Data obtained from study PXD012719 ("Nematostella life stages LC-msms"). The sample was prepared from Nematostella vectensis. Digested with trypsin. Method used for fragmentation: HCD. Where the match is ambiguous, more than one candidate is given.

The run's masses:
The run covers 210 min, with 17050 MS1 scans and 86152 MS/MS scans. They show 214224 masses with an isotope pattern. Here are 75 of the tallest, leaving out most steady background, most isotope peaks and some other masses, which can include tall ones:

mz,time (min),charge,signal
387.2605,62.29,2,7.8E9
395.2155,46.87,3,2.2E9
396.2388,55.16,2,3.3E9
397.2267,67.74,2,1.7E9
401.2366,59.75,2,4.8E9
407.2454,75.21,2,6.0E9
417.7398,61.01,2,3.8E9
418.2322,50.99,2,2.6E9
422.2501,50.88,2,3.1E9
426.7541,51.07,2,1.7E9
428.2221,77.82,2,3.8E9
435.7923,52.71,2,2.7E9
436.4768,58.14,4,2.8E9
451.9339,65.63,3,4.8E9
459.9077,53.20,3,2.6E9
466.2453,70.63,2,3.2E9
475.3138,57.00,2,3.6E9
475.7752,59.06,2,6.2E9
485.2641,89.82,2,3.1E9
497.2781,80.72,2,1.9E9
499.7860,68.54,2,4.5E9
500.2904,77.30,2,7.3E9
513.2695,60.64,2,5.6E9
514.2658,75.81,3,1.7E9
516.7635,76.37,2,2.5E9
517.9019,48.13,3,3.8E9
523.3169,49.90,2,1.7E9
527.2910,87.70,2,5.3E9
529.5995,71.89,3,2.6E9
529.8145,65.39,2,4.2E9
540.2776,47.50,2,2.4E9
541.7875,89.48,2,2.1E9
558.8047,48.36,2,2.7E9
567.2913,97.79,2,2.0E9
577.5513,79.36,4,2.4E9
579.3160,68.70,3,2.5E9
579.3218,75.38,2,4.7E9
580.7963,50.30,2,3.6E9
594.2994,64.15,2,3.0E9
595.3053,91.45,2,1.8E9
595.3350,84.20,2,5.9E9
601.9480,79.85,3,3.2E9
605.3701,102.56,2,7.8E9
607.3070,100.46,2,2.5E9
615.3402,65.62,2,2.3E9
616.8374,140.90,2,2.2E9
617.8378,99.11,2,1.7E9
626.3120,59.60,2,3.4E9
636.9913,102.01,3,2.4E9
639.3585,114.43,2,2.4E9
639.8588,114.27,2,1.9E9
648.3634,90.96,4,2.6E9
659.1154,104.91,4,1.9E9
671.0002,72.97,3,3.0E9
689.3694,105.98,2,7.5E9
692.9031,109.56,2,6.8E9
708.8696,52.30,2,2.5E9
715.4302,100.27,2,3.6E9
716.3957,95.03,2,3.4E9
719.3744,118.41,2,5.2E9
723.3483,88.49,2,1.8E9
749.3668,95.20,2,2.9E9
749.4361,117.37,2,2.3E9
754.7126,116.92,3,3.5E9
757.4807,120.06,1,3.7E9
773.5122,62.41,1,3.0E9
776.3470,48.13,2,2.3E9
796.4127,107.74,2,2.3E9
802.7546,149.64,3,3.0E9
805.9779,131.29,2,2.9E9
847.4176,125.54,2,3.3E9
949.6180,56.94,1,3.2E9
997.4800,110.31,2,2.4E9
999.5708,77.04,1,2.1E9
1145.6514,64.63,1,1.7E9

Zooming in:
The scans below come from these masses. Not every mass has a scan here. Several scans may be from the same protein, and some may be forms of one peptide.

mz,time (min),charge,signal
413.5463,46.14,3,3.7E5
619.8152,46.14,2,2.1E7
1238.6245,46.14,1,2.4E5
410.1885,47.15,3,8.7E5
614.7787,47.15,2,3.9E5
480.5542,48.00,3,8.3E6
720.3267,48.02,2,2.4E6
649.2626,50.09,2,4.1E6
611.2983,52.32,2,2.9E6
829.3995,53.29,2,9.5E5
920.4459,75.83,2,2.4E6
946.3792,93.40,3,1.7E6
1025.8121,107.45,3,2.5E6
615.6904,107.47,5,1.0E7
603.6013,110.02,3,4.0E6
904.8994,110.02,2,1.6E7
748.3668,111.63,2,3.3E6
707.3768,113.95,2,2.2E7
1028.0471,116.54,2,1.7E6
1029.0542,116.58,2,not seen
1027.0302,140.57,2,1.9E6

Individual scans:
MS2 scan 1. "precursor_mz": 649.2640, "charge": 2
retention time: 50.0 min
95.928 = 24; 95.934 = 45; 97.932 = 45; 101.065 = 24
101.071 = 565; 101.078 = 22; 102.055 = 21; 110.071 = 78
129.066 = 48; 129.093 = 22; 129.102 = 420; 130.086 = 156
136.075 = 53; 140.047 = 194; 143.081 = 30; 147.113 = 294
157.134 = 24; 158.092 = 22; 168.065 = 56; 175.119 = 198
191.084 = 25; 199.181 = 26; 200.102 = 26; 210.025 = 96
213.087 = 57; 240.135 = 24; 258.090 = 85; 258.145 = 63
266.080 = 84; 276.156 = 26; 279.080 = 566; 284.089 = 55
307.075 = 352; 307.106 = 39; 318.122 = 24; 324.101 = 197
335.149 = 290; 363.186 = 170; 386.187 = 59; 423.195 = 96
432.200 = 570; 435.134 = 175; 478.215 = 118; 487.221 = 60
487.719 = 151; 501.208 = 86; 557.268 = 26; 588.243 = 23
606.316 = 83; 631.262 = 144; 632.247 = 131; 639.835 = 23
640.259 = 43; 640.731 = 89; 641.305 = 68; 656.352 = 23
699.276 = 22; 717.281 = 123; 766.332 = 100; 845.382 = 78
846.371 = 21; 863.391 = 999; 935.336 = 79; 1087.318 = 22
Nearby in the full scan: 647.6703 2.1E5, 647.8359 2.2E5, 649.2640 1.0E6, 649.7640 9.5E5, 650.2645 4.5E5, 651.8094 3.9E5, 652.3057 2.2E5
Fragment annotation: 101.071: imm. Q, 102.055: imm. E, 129.102: y1-H2O, 130.086: y1-NH3, 136.075: imm. Y, 147.113: y1, 258.090: PC(+57.02) internal, 258.145: y2-H2O, 276.156: y2, 279.080: a2, 307.075: b2, 363.186: y3, 386.187: PC(+57.02)K internal, 423.195: y7-H2O²⁺, 432.200: y7²⁺, 435.134: b3, 478.215: y4, 487.221: y8-H2O²⁺, 487.719: y8-NH3²⁺, 588.243: PC(+57.02)KDS internal, 606.316: y5, 640.259: p-H2O²⁺, 766.332: y6, 845.382: y7-H2O, 846.371: y7-NH3, 863.391: y7, 935.336: b7
Candidate peptides:
#1 C(+39.99)YQPC(+57.02)KDSEK | 0.75

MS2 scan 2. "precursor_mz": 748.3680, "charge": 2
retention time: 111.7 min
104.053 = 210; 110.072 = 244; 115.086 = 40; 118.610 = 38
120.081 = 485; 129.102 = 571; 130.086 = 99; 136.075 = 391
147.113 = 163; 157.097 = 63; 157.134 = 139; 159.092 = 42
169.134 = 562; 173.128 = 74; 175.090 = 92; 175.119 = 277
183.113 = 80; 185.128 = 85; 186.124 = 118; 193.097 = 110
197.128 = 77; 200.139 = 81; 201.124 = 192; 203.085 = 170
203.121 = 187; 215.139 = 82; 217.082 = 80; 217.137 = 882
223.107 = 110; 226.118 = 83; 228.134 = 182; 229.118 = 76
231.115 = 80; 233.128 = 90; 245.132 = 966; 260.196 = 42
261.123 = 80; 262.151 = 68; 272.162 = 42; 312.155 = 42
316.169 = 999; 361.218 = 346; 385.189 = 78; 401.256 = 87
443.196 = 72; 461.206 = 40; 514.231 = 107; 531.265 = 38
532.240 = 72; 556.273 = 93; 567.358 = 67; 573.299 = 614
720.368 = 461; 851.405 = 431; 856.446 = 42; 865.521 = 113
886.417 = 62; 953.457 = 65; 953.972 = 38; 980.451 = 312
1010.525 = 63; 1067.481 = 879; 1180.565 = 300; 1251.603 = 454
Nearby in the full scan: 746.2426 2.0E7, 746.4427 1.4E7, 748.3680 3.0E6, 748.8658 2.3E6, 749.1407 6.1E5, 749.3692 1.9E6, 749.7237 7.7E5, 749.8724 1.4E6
Fragment annotation: 104.053: imm. M, 120.081: imm. F, 157.134: AL-CO internal, 173.128: LS-CO internal, 175.090: MA-CO internal, 175.119: y1, 183.113: LS-H2O internal, 185.128: AL internal, 201.124: LS internal, 203.085: MA internal, 217.082: SE internal, 217.137: a2, 245.132: b2, 272.162: ALS internal, 316.169: b3, 361.218: y3, 461.206: LSEM internal, 556.273: y5-NH3, 573.299: y5, 720.368: y6, 851.405: y7, 980.451: y8, 1067.481: y9, 1180.565: y10, 1251.603: y11
Candidate peptides:
#1 IMALSEMFPDSVR | 0.99

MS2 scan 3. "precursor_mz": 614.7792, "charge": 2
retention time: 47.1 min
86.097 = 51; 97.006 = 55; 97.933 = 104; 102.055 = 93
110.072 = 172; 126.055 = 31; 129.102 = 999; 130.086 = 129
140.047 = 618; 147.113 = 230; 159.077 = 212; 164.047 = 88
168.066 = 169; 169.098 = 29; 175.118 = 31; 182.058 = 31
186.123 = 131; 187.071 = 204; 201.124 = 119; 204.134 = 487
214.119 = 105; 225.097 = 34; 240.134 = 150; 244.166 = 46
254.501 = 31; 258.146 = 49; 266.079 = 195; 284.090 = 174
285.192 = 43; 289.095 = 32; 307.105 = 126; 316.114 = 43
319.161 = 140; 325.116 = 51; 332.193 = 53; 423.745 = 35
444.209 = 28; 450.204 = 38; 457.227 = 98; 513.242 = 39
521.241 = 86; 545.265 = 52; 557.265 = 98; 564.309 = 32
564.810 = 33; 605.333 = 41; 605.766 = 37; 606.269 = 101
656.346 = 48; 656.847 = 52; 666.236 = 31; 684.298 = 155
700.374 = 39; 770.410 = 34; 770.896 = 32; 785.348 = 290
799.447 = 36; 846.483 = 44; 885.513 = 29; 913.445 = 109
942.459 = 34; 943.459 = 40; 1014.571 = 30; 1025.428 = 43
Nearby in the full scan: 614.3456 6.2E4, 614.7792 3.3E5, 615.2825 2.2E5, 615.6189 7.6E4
Fragment annotation: 102.055: imm. E, 129.102: y1-H2O, 130.086: y1-NH3, 147.113: y1, 159.077: a2, 186.123: y2-H2O, 187.071: b2, 204.134: y2, 316.114: b3, 319.161: y3, 444.209: b4, 450.204: y4, 457.227: y8²⁺, 521.241: y5, 557.265: y10²⁺, 605.766: p-H2O²⁺, 606.269: p-NH3²⁺, 684.298: y6, 785.348: y7, 913.445: y8, 1025.428: b9
Candidate peptides:
#1 DAEKTYAMDGK | 0.99

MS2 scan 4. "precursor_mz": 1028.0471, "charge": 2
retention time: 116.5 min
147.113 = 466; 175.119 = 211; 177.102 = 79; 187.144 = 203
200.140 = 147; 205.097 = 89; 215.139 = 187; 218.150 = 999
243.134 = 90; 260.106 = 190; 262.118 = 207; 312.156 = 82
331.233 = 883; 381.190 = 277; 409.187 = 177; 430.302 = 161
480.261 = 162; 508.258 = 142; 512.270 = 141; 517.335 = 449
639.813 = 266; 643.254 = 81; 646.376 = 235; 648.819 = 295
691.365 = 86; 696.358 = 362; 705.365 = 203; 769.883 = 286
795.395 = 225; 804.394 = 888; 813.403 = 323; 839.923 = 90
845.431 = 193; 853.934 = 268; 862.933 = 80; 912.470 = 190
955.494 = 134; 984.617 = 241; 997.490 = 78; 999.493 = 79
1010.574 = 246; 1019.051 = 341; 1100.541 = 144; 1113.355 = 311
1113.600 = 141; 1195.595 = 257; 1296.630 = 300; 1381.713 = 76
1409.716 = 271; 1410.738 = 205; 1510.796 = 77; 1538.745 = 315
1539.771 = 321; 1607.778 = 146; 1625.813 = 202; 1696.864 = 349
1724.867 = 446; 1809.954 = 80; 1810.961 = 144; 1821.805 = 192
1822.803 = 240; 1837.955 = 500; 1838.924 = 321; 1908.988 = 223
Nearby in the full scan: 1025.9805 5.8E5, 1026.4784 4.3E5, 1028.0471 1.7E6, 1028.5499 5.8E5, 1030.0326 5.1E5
Fragment annotation: 147.113: y1, 177.102: a2, 187.144: TI-CO internal, 200.140: y2-H2O, 205.097: b2, 215.139: TI internal, 218.150: y2, 243.134: IE internal, 262.118: b3, 331.233: y3, 381.190: a4, 409.187: b4, 430.302: y4, 480.261: a5, 508.258: b5, 512.270: PATIE internal, 517.335: y5, 639.813: b12-H2O²⁺, 646.376: y6, 648.819: b12²⁺, 696.358: b13-H2O²⁺, 705.365: b13²⁺, 769.883: b14²⁺, 804.394: b15-H2O²⁺, 813.403: b15²⁺, 853.934: b16-H2O²⁺, 862.933: b16²⁺, 912.470: b8, 1010.574: y10-H2O, 1019.051: p-H2O²⁺, 1195.595: b11, 1296.630: b12, 1409.716: b13, 1538.745: b14, 1607.778: b15-H2O, 1625.813: b15, 1696.864: a16, 1724.867: b16, 1809.954: a17, 1810.961: a17 M+1, 1837.955: b17, 1908.988: b18
Candidate peptides:
#1 GFGFVTFRDPATIESVLAK | 0.99

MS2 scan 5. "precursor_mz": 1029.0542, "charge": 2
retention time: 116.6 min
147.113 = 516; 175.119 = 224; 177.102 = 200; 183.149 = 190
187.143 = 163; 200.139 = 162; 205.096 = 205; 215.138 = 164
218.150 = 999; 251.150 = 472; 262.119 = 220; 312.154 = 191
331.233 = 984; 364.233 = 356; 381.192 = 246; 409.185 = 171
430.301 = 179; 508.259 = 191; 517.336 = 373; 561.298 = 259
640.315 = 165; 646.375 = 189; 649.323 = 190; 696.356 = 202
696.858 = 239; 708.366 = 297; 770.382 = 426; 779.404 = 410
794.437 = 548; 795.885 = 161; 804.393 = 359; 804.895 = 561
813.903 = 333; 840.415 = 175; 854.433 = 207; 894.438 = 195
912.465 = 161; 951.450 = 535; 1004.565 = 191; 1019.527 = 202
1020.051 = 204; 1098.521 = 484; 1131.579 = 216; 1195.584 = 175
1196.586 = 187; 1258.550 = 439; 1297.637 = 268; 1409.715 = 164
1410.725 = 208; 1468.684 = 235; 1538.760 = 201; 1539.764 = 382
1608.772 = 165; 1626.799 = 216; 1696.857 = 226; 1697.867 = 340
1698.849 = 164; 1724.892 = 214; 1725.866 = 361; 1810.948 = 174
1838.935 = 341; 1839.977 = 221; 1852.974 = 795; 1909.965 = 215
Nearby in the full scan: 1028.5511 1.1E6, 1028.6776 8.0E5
Fragment annotation: 147.113: y1, 177.102: a2, 200.139: y2-H2O, 205.096: b2, 218.150: y2, 262.119: b3, 331.233: y3, 381.192: a4, 409.185: b4, 430.301: y4, 508.259: b5, 517.336: y5, 640.315: b12-NH3²⁺, 646.375: y6, 696.356: b13-H2O²⁺, 696.858: b13-NH3²⁺, 804.393: b15-H2O²⁺, 804.895: b15-NH3²⁺, 912.465: b8, 1019.527: p-NH3²⁺, 1195.584: b11, 1196.586: b11 M+1, 1409.715: b13, 1410.725: b13 M+1, 1538.760: b14, 1539.764: b14 M+1, 1608.772: b15-NH3
Candidate peptides:
#1 GFGFVTFRDPATIESVLAK isolated at M+2 | 0.99

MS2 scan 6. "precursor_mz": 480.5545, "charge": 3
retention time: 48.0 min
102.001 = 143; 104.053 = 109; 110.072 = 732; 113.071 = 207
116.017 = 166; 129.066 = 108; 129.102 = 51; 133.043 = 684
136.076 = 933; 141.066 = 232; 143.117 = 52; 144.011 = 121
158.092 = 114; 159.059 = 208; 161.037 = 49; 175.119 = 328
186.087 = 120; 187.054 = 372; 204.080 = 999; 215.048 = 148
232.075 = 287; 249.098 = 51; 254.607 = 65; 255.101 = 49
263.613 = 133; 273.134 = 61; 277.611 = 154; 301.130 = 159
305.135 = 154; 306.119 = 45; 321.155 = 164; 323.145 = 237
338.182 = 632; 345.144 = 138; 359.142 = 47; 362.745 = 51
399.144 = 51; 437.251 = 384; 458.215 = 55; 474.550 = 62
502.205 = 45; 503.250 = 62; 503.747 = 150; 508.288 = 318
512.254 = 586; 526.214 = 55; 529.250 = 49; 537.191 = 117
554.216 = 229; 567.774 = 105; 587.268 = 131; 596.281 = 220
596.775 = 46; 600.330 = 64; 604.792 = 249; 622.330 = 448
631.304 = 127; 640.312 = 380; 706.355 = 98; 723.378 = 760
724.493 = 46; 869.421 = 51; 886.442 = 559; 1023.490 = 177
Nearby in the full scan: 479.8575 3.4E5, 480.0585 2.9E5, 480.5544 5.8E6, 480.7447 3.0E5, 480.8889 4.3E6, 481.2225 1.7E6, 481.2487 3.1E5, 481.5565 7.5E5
Fragment annotation: 110.072: imm. H, 129.066: AG internal, 133.043: a1, 136.076: imm. Y, 158.092: y1-NH3, 175.119: y1, 186.087: GQ internal, 204.080: a2, 232.075: b2, 273.134: HY-CO internal, 277.611: b5²⁺, 301.130: HY internal, 321.155: y2-NH3, 323.145: GQH internal, 338.182: y2, 359.142: b6²⁺, 399.144: b4-H2O, 437.251: y3, 474.550: p-H2O³⁺, 502.205: b9²⁺, 503.250: y8-H2O²⁺, 508.288: y4, 512.254: y8²⁺, 537.191: b5-NH3, 554.216: b5, 567.774: y9-NH3²⁺, 596.281: y10-NH3²⁺, 604.792: y10²⁺, 622.330: y5, 631.304: y11-H2O²⁺, 640.312: y11²⁺, 706.355: y6-NH3, 723.378: y6, 869.421: y7-NH3, 886.442: y7, 1023.490: y8
Candidate peptides:
#1 C(+57.02)AGQHYTNAVYR | 0.99

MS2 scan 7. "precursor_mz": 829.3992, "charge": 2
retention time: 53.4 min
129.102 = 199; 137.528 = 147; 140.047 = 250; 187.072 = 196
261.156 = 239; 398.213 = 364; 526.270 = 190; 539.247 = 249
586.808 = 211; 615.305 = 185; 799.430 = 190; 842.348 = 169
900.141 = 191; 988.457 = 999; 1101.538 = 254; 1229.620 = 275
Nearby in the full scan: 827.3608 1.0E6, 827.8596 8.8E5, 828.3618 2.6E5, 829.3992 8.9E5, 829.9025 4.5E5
Fragment annotation: 129.102: y1-H2O, 187.072: b2, 261.156: y2, 398.213: y3, 526.270: y4, 539.247: b6-H2O, 615.305: y12²⁺, 988.457: y9, 1101.538: y10
Candidate peptides:
#1 EGIEGAIGGNAYQHNK | 0.90

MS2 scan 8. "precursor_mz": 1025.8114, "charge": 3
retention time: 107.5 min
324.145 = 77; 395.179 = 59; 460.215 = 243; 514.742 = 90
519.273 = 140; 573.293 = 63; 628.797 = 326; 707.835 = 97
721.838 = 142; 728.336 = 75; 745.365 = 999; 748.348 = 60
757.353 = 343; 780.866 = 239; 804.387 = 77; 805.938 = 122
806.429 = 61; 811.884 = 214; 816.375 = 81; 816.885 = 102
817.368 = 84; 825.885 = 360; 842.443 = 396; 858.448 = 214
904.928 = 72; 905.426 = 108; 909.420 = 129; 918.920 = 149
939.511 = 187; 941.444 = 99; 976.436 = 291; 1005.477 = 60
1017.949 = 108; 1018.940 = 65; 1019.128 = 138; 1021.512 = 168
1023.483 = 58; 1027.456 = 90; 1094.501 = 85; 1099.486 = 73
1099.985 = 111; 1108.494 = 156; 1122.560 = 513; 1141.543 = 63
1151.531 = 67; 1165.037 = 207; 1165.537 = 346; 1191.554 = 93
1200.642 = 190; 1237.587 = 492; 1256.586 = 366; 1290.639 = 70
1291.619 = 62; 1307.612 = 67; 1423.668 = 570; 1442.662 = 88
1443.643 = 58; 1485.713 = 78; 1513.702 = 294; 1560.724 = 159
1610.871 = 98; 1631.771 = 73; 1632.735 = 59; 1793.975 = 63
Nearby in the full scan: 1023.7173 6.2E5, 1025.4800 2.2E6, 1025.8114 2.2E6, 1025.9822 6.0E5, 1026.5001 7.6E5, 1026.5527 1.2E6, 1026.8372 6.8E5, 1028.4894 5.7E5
Fragment annotation: 324.145: HW internal, 460.215: b4, 514.742: b10²⁺, 519.273: y4, 573.293: b5, 628.797: b12²⁺, 721.838: b13²⁺, 728.336: y6-NH3, 745.365: y6, 748.348: b14-H2O²⁺, 757.353: b14²⁺, 780.866: y12²⁺, 804.387: b8, 816.375: y13²⁺, 816.885: b15-H2O²⁺, 817.368: b15-NH3²⁺, 825.885: b15²⁺, 858.448: y7, 909.420: y14²⁺, 918.920: b16²⁺, 941.444: b9, 976.436: b17²⁺, 1017.949: b18-H2O²⁺, 1021.512: y8, 1023.483: y16²⁺, 1099.486: b19-H2O²⁺, 1099.985: b19-NH3²⁺, 1108.494: b19²⁺, 1122.560: y9, 1165.037: b20²⁺, 1165.537: b20²⁺ M+1, 1237.587: y10, 1256.586: b12, 1307.612: y22²⁺, 1423.668: y11, 1442.662: b13, 1485.713: a14, 1513.702: b14, 1560.724: y12, 1631.771: y13, 1632.735: b15-H2O
Candidate peptides:
#1 SRTDISSGHSIDWAHWDTYIPELAC(+57.02)R isolated at M+2 | 0.99

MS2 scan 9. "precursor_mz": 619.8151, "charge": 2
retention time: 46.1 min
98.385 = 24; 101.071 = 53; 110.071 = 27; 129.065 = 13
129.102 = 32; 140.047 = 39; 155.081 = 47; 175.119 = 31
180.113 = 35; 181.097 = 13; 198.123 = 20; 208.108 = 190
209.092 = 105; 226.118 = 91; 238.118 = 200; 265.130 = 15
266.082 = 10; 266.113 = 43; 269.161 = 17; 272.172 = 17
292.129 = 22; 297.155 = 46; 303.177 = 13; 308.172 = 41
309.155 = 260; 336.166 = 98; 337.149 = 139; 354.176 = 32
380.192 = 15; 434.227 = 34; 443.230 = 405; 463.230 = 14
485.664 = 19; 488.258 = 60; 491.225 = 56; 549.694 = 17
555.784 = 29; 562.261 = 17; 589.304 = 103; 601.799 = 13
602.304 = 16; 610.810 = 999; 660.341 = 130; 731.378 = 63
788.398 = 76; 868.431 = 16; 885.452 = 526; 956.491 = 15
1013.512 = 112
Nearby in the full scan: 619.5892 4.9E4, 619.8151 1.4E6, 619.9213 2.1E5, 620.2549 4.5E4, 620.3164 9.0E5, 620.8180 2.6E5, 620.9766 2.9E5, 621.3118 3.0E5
Fragment annotation: 101.071: a1, 129.065: GA internal, 155.081: PG internal, 175.119: y1, 198.123: a2, 208.108: b2-H2O, 209.092: b2-NH3, 226.118: b2, 265.130: b3-H2O, 266.113: b3-NH3, 297.155: APGA internal, 303.177: y3, 336.166: b4-H2O, 337.149: b4-NH3, 354.176: b4, 380.192: PGAPG internal, 434.227: y11-H2O²⁺, 443.230: y11²⁺, 488.258: y6, 491.225: b6-NH3, 555.784: y14²⁺, 562.261: b7-NH3, 589.304: y7, 610.810: p-H2O²⁺, 660.341: y8, 731.378: y9, 788.398: y10, 868.431: y11-NH3, 885.452: y11, 956.491: y12, 1013.512: y13
Candidate peptides:
#1 QPGAPGAATGGAGAR | 0.99

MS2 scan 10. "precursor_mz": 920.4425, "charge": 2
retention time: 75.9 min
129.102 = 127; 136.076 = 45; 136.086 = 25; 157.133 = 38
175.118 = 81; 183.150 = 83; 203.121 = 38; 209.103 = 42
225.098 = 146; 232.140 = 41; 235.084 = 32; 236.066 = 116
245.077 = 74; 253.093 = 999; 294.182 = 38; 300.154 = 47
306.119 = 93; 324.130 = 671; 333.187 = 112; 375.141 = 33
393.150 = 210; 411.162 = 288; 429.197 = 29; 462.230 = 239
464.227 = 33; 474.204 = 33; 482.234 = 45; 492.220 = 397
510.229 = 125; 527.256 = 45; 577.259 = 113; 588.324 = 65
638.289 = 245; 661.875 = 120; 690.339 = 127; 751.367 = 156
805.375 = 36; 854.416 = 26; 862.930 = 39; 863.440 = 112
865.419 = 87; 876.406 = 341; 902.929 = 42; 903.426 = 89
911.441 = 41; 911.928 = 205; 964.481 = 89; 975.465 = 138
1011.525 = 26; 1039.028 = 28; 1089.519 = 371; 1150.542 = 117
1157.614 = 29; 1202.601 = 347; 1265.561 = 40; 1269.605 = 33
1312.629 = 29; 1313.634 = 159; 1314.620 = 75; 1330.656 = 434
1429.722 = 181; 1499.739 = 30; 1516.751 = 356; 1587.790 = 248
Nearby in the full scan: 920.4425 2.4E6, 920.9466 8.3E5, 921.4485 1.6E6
Fragment annotation: 175.118: y1, 209.103: HA internal, 225.098: a2, 232.140: y2, 235.084: b2-H2O, 245.077: DE internal, 253.093: b2, 300.154: GEI internal, 306.119: b3-H2O, 324.130: b3, 333.187: y3, 393.150: b4-H2O, 411.162: b4, 462.230: y4, 482.234: a5, 492.220: b5-H2O, 510.229: b5, 577.259: y5, 638.289: b6, 690.339: y6, 751.367: b7, 854.416: y16-NH3²⁺, 862.930: y16²⁺, 865.419: b8, 876.406: y8, 911.441: p-H2O²⁺, 911.928: p-NH3²⁺, 964.481: b9, 975.465: y9, 1089.519: y10, 1150.542: b11, 1202.601: y11, 1313.634: y12-NH3, 1330.656: y12, 1429.722: y13, 1499.739: y14-NH3, 1516.751: y14, 1587.790: y15
Candidate peptides:
#1 DHASVQLNVGEIDETGR | 0.99

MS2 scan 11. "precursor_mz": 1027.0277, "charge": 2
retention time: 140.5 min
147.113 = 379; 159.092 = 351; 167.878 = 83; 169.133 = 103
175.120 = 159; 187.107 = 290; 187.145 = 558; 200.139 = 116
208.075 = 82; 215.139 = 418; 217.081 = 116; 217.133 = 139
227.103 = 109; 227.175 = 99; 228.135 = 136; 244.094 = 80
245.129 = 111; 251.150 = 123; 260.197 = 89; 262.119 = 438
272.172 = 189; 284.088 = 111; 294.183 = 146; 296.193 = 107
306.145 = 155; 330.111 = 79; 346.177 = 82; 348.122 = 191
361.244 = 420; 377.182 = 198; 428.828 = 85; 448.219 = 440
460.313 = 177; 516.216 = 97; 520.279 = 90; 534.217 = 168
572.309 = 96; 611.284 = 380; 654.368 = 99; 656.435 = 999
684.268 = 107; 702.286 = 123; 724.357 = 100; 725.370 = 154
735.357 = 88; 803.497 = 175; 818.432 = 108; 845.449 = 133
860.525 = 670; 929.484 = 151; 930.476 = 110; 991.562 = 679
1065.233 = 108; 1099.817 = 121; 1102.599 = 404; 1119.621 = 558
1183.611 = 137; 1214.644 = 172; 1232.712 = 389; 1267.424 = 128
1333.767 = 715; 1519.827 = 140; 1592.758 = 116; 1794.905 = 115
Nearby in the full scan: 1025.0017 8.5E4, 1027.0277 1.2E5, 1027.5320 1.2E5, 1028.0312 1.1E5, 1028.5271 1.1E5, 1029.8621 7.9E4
Fragment annotation: 147.113: y1, 159.092: imm. W, 187.107: b2, 187.145: TL-CO internal, 215.139: TL internal, 217.081: DT internal, 217.133: FP-CO internal, 245.129: FP internal, 260.197: y2, 330.111: MDT-H2O internal, 348.122: MDT internal, 361.244: y3, 460.313: y4, 516.216: b5-H2O, 534.217: b5, 656.435: y6, 702.286: b6-H2O, 803.497: y7, 860.525: y8, 991.562: y9, 1102.599: y10-NH3, 1119.621: y10, 1232.712: y11, 1333.767: y12, 1519.827: y13
Candidate peptides:
#1 SVMDTWTLQMGFPVVTIK | 0.99

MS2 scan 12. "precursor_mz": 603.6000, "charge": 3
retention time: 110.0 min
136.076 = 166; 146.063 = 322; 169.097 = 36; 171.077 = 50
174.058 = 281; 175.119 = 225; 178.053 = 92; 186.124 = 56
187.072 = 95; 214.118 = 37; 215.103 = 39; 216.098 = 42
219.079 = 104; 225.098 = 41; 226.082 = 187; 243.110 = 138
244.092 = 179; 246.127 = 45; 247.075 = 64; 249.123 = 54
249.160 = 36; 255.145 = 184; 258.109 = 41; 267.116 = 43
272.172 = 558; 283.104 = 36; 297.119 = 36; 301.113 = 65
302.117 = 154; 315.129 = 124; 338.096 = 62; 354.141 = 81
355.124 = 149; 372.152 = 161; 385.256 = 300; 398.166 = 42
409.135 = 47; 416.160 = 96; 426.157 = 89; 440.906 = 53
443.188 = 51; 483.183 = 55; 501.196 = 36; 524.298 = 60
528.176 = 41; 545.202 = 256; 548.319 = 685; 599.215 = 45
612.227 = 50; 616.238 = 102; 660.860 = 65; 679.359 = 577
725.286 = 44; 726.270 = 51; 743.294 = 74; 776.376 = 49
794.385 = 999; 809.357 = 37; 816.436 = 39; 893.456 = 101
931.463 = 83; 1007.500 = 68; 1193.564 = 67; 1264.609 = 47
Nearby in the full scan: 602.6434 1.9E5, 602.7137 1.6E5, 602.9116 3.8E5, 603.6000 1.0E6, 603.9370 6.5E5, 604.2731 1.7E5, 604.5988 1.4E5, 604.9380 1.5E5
Fragment annotation: 136.076: imm. Y, 146.063: a1, 174.058: b1, 175.119: y1, 186.124: NV-CO internal, 187.072: GE internal, 214.118: NV internal, 215.103: VD internal, 216.098: NE-CO internal, 219.079: DM-CO internal, 226.082: NE-H2O internal, 243.110: QN internal, 244.092: NE internal, 247.075: DM internal, 255.145: y2-NH3, 258.109: EAG internal, 272.172: y2, 283.104: GEN-H2O internal, 297.119: NEA-H2O internal, 301.113: GEN internal, 302.117: b2, 315.129: NEA internal, 354.141: QNE-H2O internal, 372.152: QNE internal, 385.256: y3, 416.160: b3, 443.188: QNEA internal, 528.176: b4-NH3, 545.202: b4, 548.319: y4, 599.215: b5-NH3, 616.238: b5, 679.359: y5, 776.376: y6-H2O, 794.385: y6, 893.456: y7, 1007.500: y8, 1193.564: y10, 1264.609: y11
Candidate peptides:
#1 (+42.01)-MQNEAGENVDMYIPR | 0.99

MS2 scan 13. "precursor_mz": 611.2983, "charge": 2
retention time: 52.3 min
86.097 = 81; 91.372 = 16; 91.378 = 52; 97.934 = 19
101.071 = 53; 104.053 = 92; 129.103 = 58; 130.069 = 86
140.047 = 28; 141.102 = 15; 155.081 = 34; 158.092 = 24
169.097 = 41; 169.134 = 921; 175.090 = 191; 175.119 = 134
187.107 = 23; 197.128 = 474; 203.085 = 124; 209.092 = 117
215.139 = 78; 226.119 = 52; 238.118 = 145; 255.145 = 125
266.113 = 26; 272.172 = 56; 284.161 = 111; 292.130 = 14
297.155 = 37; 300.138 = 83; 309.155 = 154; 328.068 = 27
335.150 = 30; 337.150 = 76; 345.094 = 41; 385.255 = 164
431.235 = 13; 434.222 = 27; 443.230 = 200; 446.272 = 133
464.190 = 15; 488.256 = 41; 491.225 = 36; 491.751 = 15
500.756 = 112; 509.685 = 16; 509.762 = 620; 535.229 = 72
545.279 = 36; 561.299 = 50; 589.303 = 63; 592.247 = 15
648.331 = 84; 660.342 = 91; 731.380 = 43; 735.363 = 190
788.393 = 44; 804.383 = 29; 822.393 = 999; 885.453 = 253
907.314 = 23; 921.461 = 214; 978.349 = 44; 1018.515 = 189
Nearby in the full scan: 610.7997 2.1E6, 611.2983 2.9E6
Compared with scan 9, the neutral mass is about 17.03 Da lighter. The peaks in common include scan 9's y1, y6, y7, y8, y9, y10, y11 and y11²⁺. Shifted by that mass: that scan's b2 to 209.092, b4 to 337.150.
Fragment annotation: 101.071: imm. Q, 158.092: y1-NH3, 175.119: y1, 209.092: b2, 238.118: a3, 266.113: b3, 309.155: a4, 337.150: b4, 431.235: y5, 434.222: y11-H2O²⁺, 443.230: y11²⁺, 488.256: y6, 491.225: b6, 589.303: y7, 660.342: y8, 731.380: y9, 788.393: y10, 885.453: y11
Candidate peptides:
#1 (-17.03)-QPGAPGAATGGAGAR | 0.90
Probable second peptide in the scan: MAPVSSSDSALR [z=2] - 203.085: b2, 300.138: b3, 446.272: y4, 561.299: y5, 648.331: y6, 735.363: y7, 822.393: y8, 921.461: y9, 1018.515: y10

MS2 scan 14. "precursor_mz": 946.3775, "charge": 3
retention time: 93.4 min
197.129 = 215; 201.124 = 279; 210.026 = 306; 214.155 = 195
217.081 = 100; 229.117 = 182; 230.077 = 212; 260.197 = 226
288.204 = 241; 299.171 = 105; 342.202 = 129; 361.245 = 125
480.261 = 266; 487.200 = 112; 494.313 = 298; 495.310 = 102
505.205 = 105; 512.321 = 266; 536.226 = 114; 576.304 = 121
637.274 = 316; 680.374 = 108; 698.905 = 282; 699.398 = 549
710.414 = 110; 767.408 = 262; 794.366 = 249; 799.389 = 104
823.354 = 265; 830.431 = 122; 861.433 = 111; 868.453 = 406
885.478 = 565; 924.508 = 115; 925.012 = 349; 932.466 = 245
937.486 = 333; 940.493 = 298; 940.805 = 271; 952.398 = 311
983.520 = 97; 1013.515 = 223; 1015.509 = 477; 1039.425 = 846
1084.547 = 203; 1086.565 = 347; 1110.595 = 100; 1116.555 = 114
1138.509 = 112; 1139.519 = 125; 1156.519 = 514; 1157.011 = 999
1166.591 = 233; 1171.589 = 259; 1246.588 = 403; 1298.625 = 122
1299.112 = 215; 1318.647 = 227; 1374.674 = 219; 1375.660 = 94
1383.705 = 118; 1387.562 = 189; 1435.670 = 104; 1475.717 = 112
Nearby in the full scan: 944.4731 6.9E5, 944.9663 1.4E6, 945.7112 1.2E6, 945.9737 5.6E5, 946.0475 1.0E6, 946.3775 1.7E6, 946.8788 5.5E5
Fragment annotation: none
Candidate peptides: unassigned

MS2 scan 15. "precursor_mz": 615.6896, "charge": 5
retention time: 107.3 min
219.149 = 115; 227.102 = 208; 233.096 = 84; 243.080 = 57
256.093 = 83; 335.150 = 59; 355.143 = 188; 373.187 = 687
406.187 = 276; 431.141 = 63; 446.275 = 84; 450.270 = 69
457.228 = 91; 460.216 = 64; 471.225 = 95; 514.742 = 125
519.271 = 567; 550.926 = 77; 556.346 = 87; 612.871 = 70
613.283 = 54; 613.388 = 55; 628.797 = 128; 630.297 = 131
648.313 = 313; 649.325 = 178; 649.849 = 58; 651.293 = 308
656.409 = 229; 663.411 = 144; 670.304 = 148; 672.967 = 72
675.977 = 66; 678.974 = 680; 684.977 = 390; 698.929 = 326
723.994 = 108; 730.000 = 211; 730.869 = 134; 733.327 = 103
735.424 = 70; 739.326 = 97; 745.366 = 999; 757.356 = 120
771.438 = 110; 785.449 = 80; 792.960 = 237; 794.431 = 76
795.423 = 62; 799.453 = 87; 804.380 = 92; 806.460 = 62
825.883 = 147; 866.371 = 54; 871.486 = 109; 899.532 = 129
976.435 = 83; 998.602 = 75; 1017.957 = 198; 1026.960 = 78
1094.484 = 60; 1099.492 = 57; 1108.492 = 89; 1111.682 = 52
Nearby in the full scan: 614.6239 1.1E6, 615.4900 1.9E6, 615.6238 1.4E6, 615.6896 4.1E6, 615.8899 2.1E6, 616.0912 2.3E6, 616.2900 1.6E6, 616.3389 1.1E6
Fragment annotation: 227.102: PE internal, 335.150: y2, 373.187: y6²⁺, 406.187: y3, 460.216: b4, 471.225: b9²⁺, 514.742: b10²⁺, 519.271: y4, 550.926: b15³⁺, 628.797: b12²⁺, 630.297: y5-H2O, 648.313: y5, 651.293: b17³⁺, 684.977: b18³⁺, 739.326: b19³⁺, 745.366: y6, 757.356: b14²⁺, 804.380: b8, 825.883: b15²⁺, 976.435: b17²⁺, 1017.957: b18-H2O²⁺, 1026.960: b18²⁺, 1099.492: b19-H2O²⁺, 1108.492: b19²⁺
Candidate peptides:
#1 SRTDISSGHSIDWAHWDTYIPELAC(+57.02)R isolated at M+1 | 0.99

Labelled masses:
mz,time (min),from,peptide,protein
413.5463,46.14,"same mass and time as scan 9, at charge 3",QPGAPGAATGGAGAR,40S ribosomal protein S26 (A7RG86)
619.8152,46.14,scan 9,QPGAPGAATGGAGAR,40S ribosomal protein S26 (A7RG86)
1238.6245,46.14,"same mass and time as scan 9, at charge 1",QPGAPGAATGGAGAR,40S ribosomal protein S26 (A7RG86)
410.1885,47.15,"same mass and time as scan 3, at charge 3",DAEKTYAMDGK,Uncharacterized protein (A7S8B2)
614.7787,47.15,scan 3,DAEKTYAMDGK,Uncharacterized protein (A7S8B2)
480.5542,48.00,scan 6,C(+57.02)AGQHYTNAVYR,Uncharacterized protein (A7S8B2)
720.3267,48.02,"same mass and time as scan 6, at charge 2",C(+57.02)AGQHYTNAVYR,Uncharacterized protein (A7S8B2)
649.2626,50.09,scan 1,C(+39.99)YQPC(+57.02)KDSEK (uncertain),"Uncharacterized protein (A7S8B2), if the peptide is right"
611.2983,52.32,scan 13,(-17.03)-QPGAPGAATGGAGAR,40S ribosomal protein S26 (A7RG86)
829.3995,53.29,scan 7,EGIEGAIGGNAYQHNK,Dynein light chain Tctex-type 1 (A7S9M2)
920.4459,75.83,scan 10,DHASVQLNVGEIDETGR,40S ribosomal protein S21 (A7S8Q0)
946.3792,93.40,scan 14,not assigned,-
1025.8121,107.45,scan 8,SRTDISSGHSIDWAHWDTYIPELAC(+57.02)R isolated at M+2,Uncharacterized protein (A7S8B2)
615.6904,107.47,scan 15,SRTDISSGHSIDWAHWDTYIPELAC(+57.02)R isolated at M+1,Uncharacterized protein (A7S8B2)
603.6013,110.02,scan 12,(+42.01)-MQNEAGENVDMYIPR,40S ribosomal protein S21 (A7S8Q0)
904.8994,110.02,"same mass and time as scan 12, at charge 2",(+42.01)-MQNEAGENVDMYIPR,40S ribosomal protein S21 (A7S8Q0)
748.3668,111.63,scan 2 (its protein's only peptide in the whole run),IMALSEMFPDSVR,Mitochondrial import receptor subunit TOM22 homolog (A7SPU1) (rests on one peptide)
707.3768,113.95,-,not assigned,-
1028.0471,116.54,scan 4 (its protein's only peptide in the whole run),GFGFVTFRDPATIESVLAK,RRM domain-containing protein (A7SSE0) (rests on one peptide)
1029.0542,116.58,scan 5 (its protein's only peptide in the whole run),GFGFVTFRDPATIESVLAK isolated at M+2,RRM domain-containing protein (A7SSE0) (rests on one peptide)
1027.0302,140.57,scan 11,SVMDTWTLQMGFPVVTIK,Aminopeptidase (A7S394)

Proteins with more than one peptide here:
- Scans 3, 6, 8 and 15: 3 peptides of Uncharacterized protein (NEMVEDRAFT_v1g243529, A7S8B2). These scans cover residues 231-256, 282-292 and 311-322 of its 361 residues. Scan 1 may belong here too.
- Scans 10 and 12: 2 peptides of 40S ribosomal protein S21 (NEMVEDRAFT_v1g109201, A7S8Q0). These scans cover residues 1-15 and 28-44 of its 80 residues.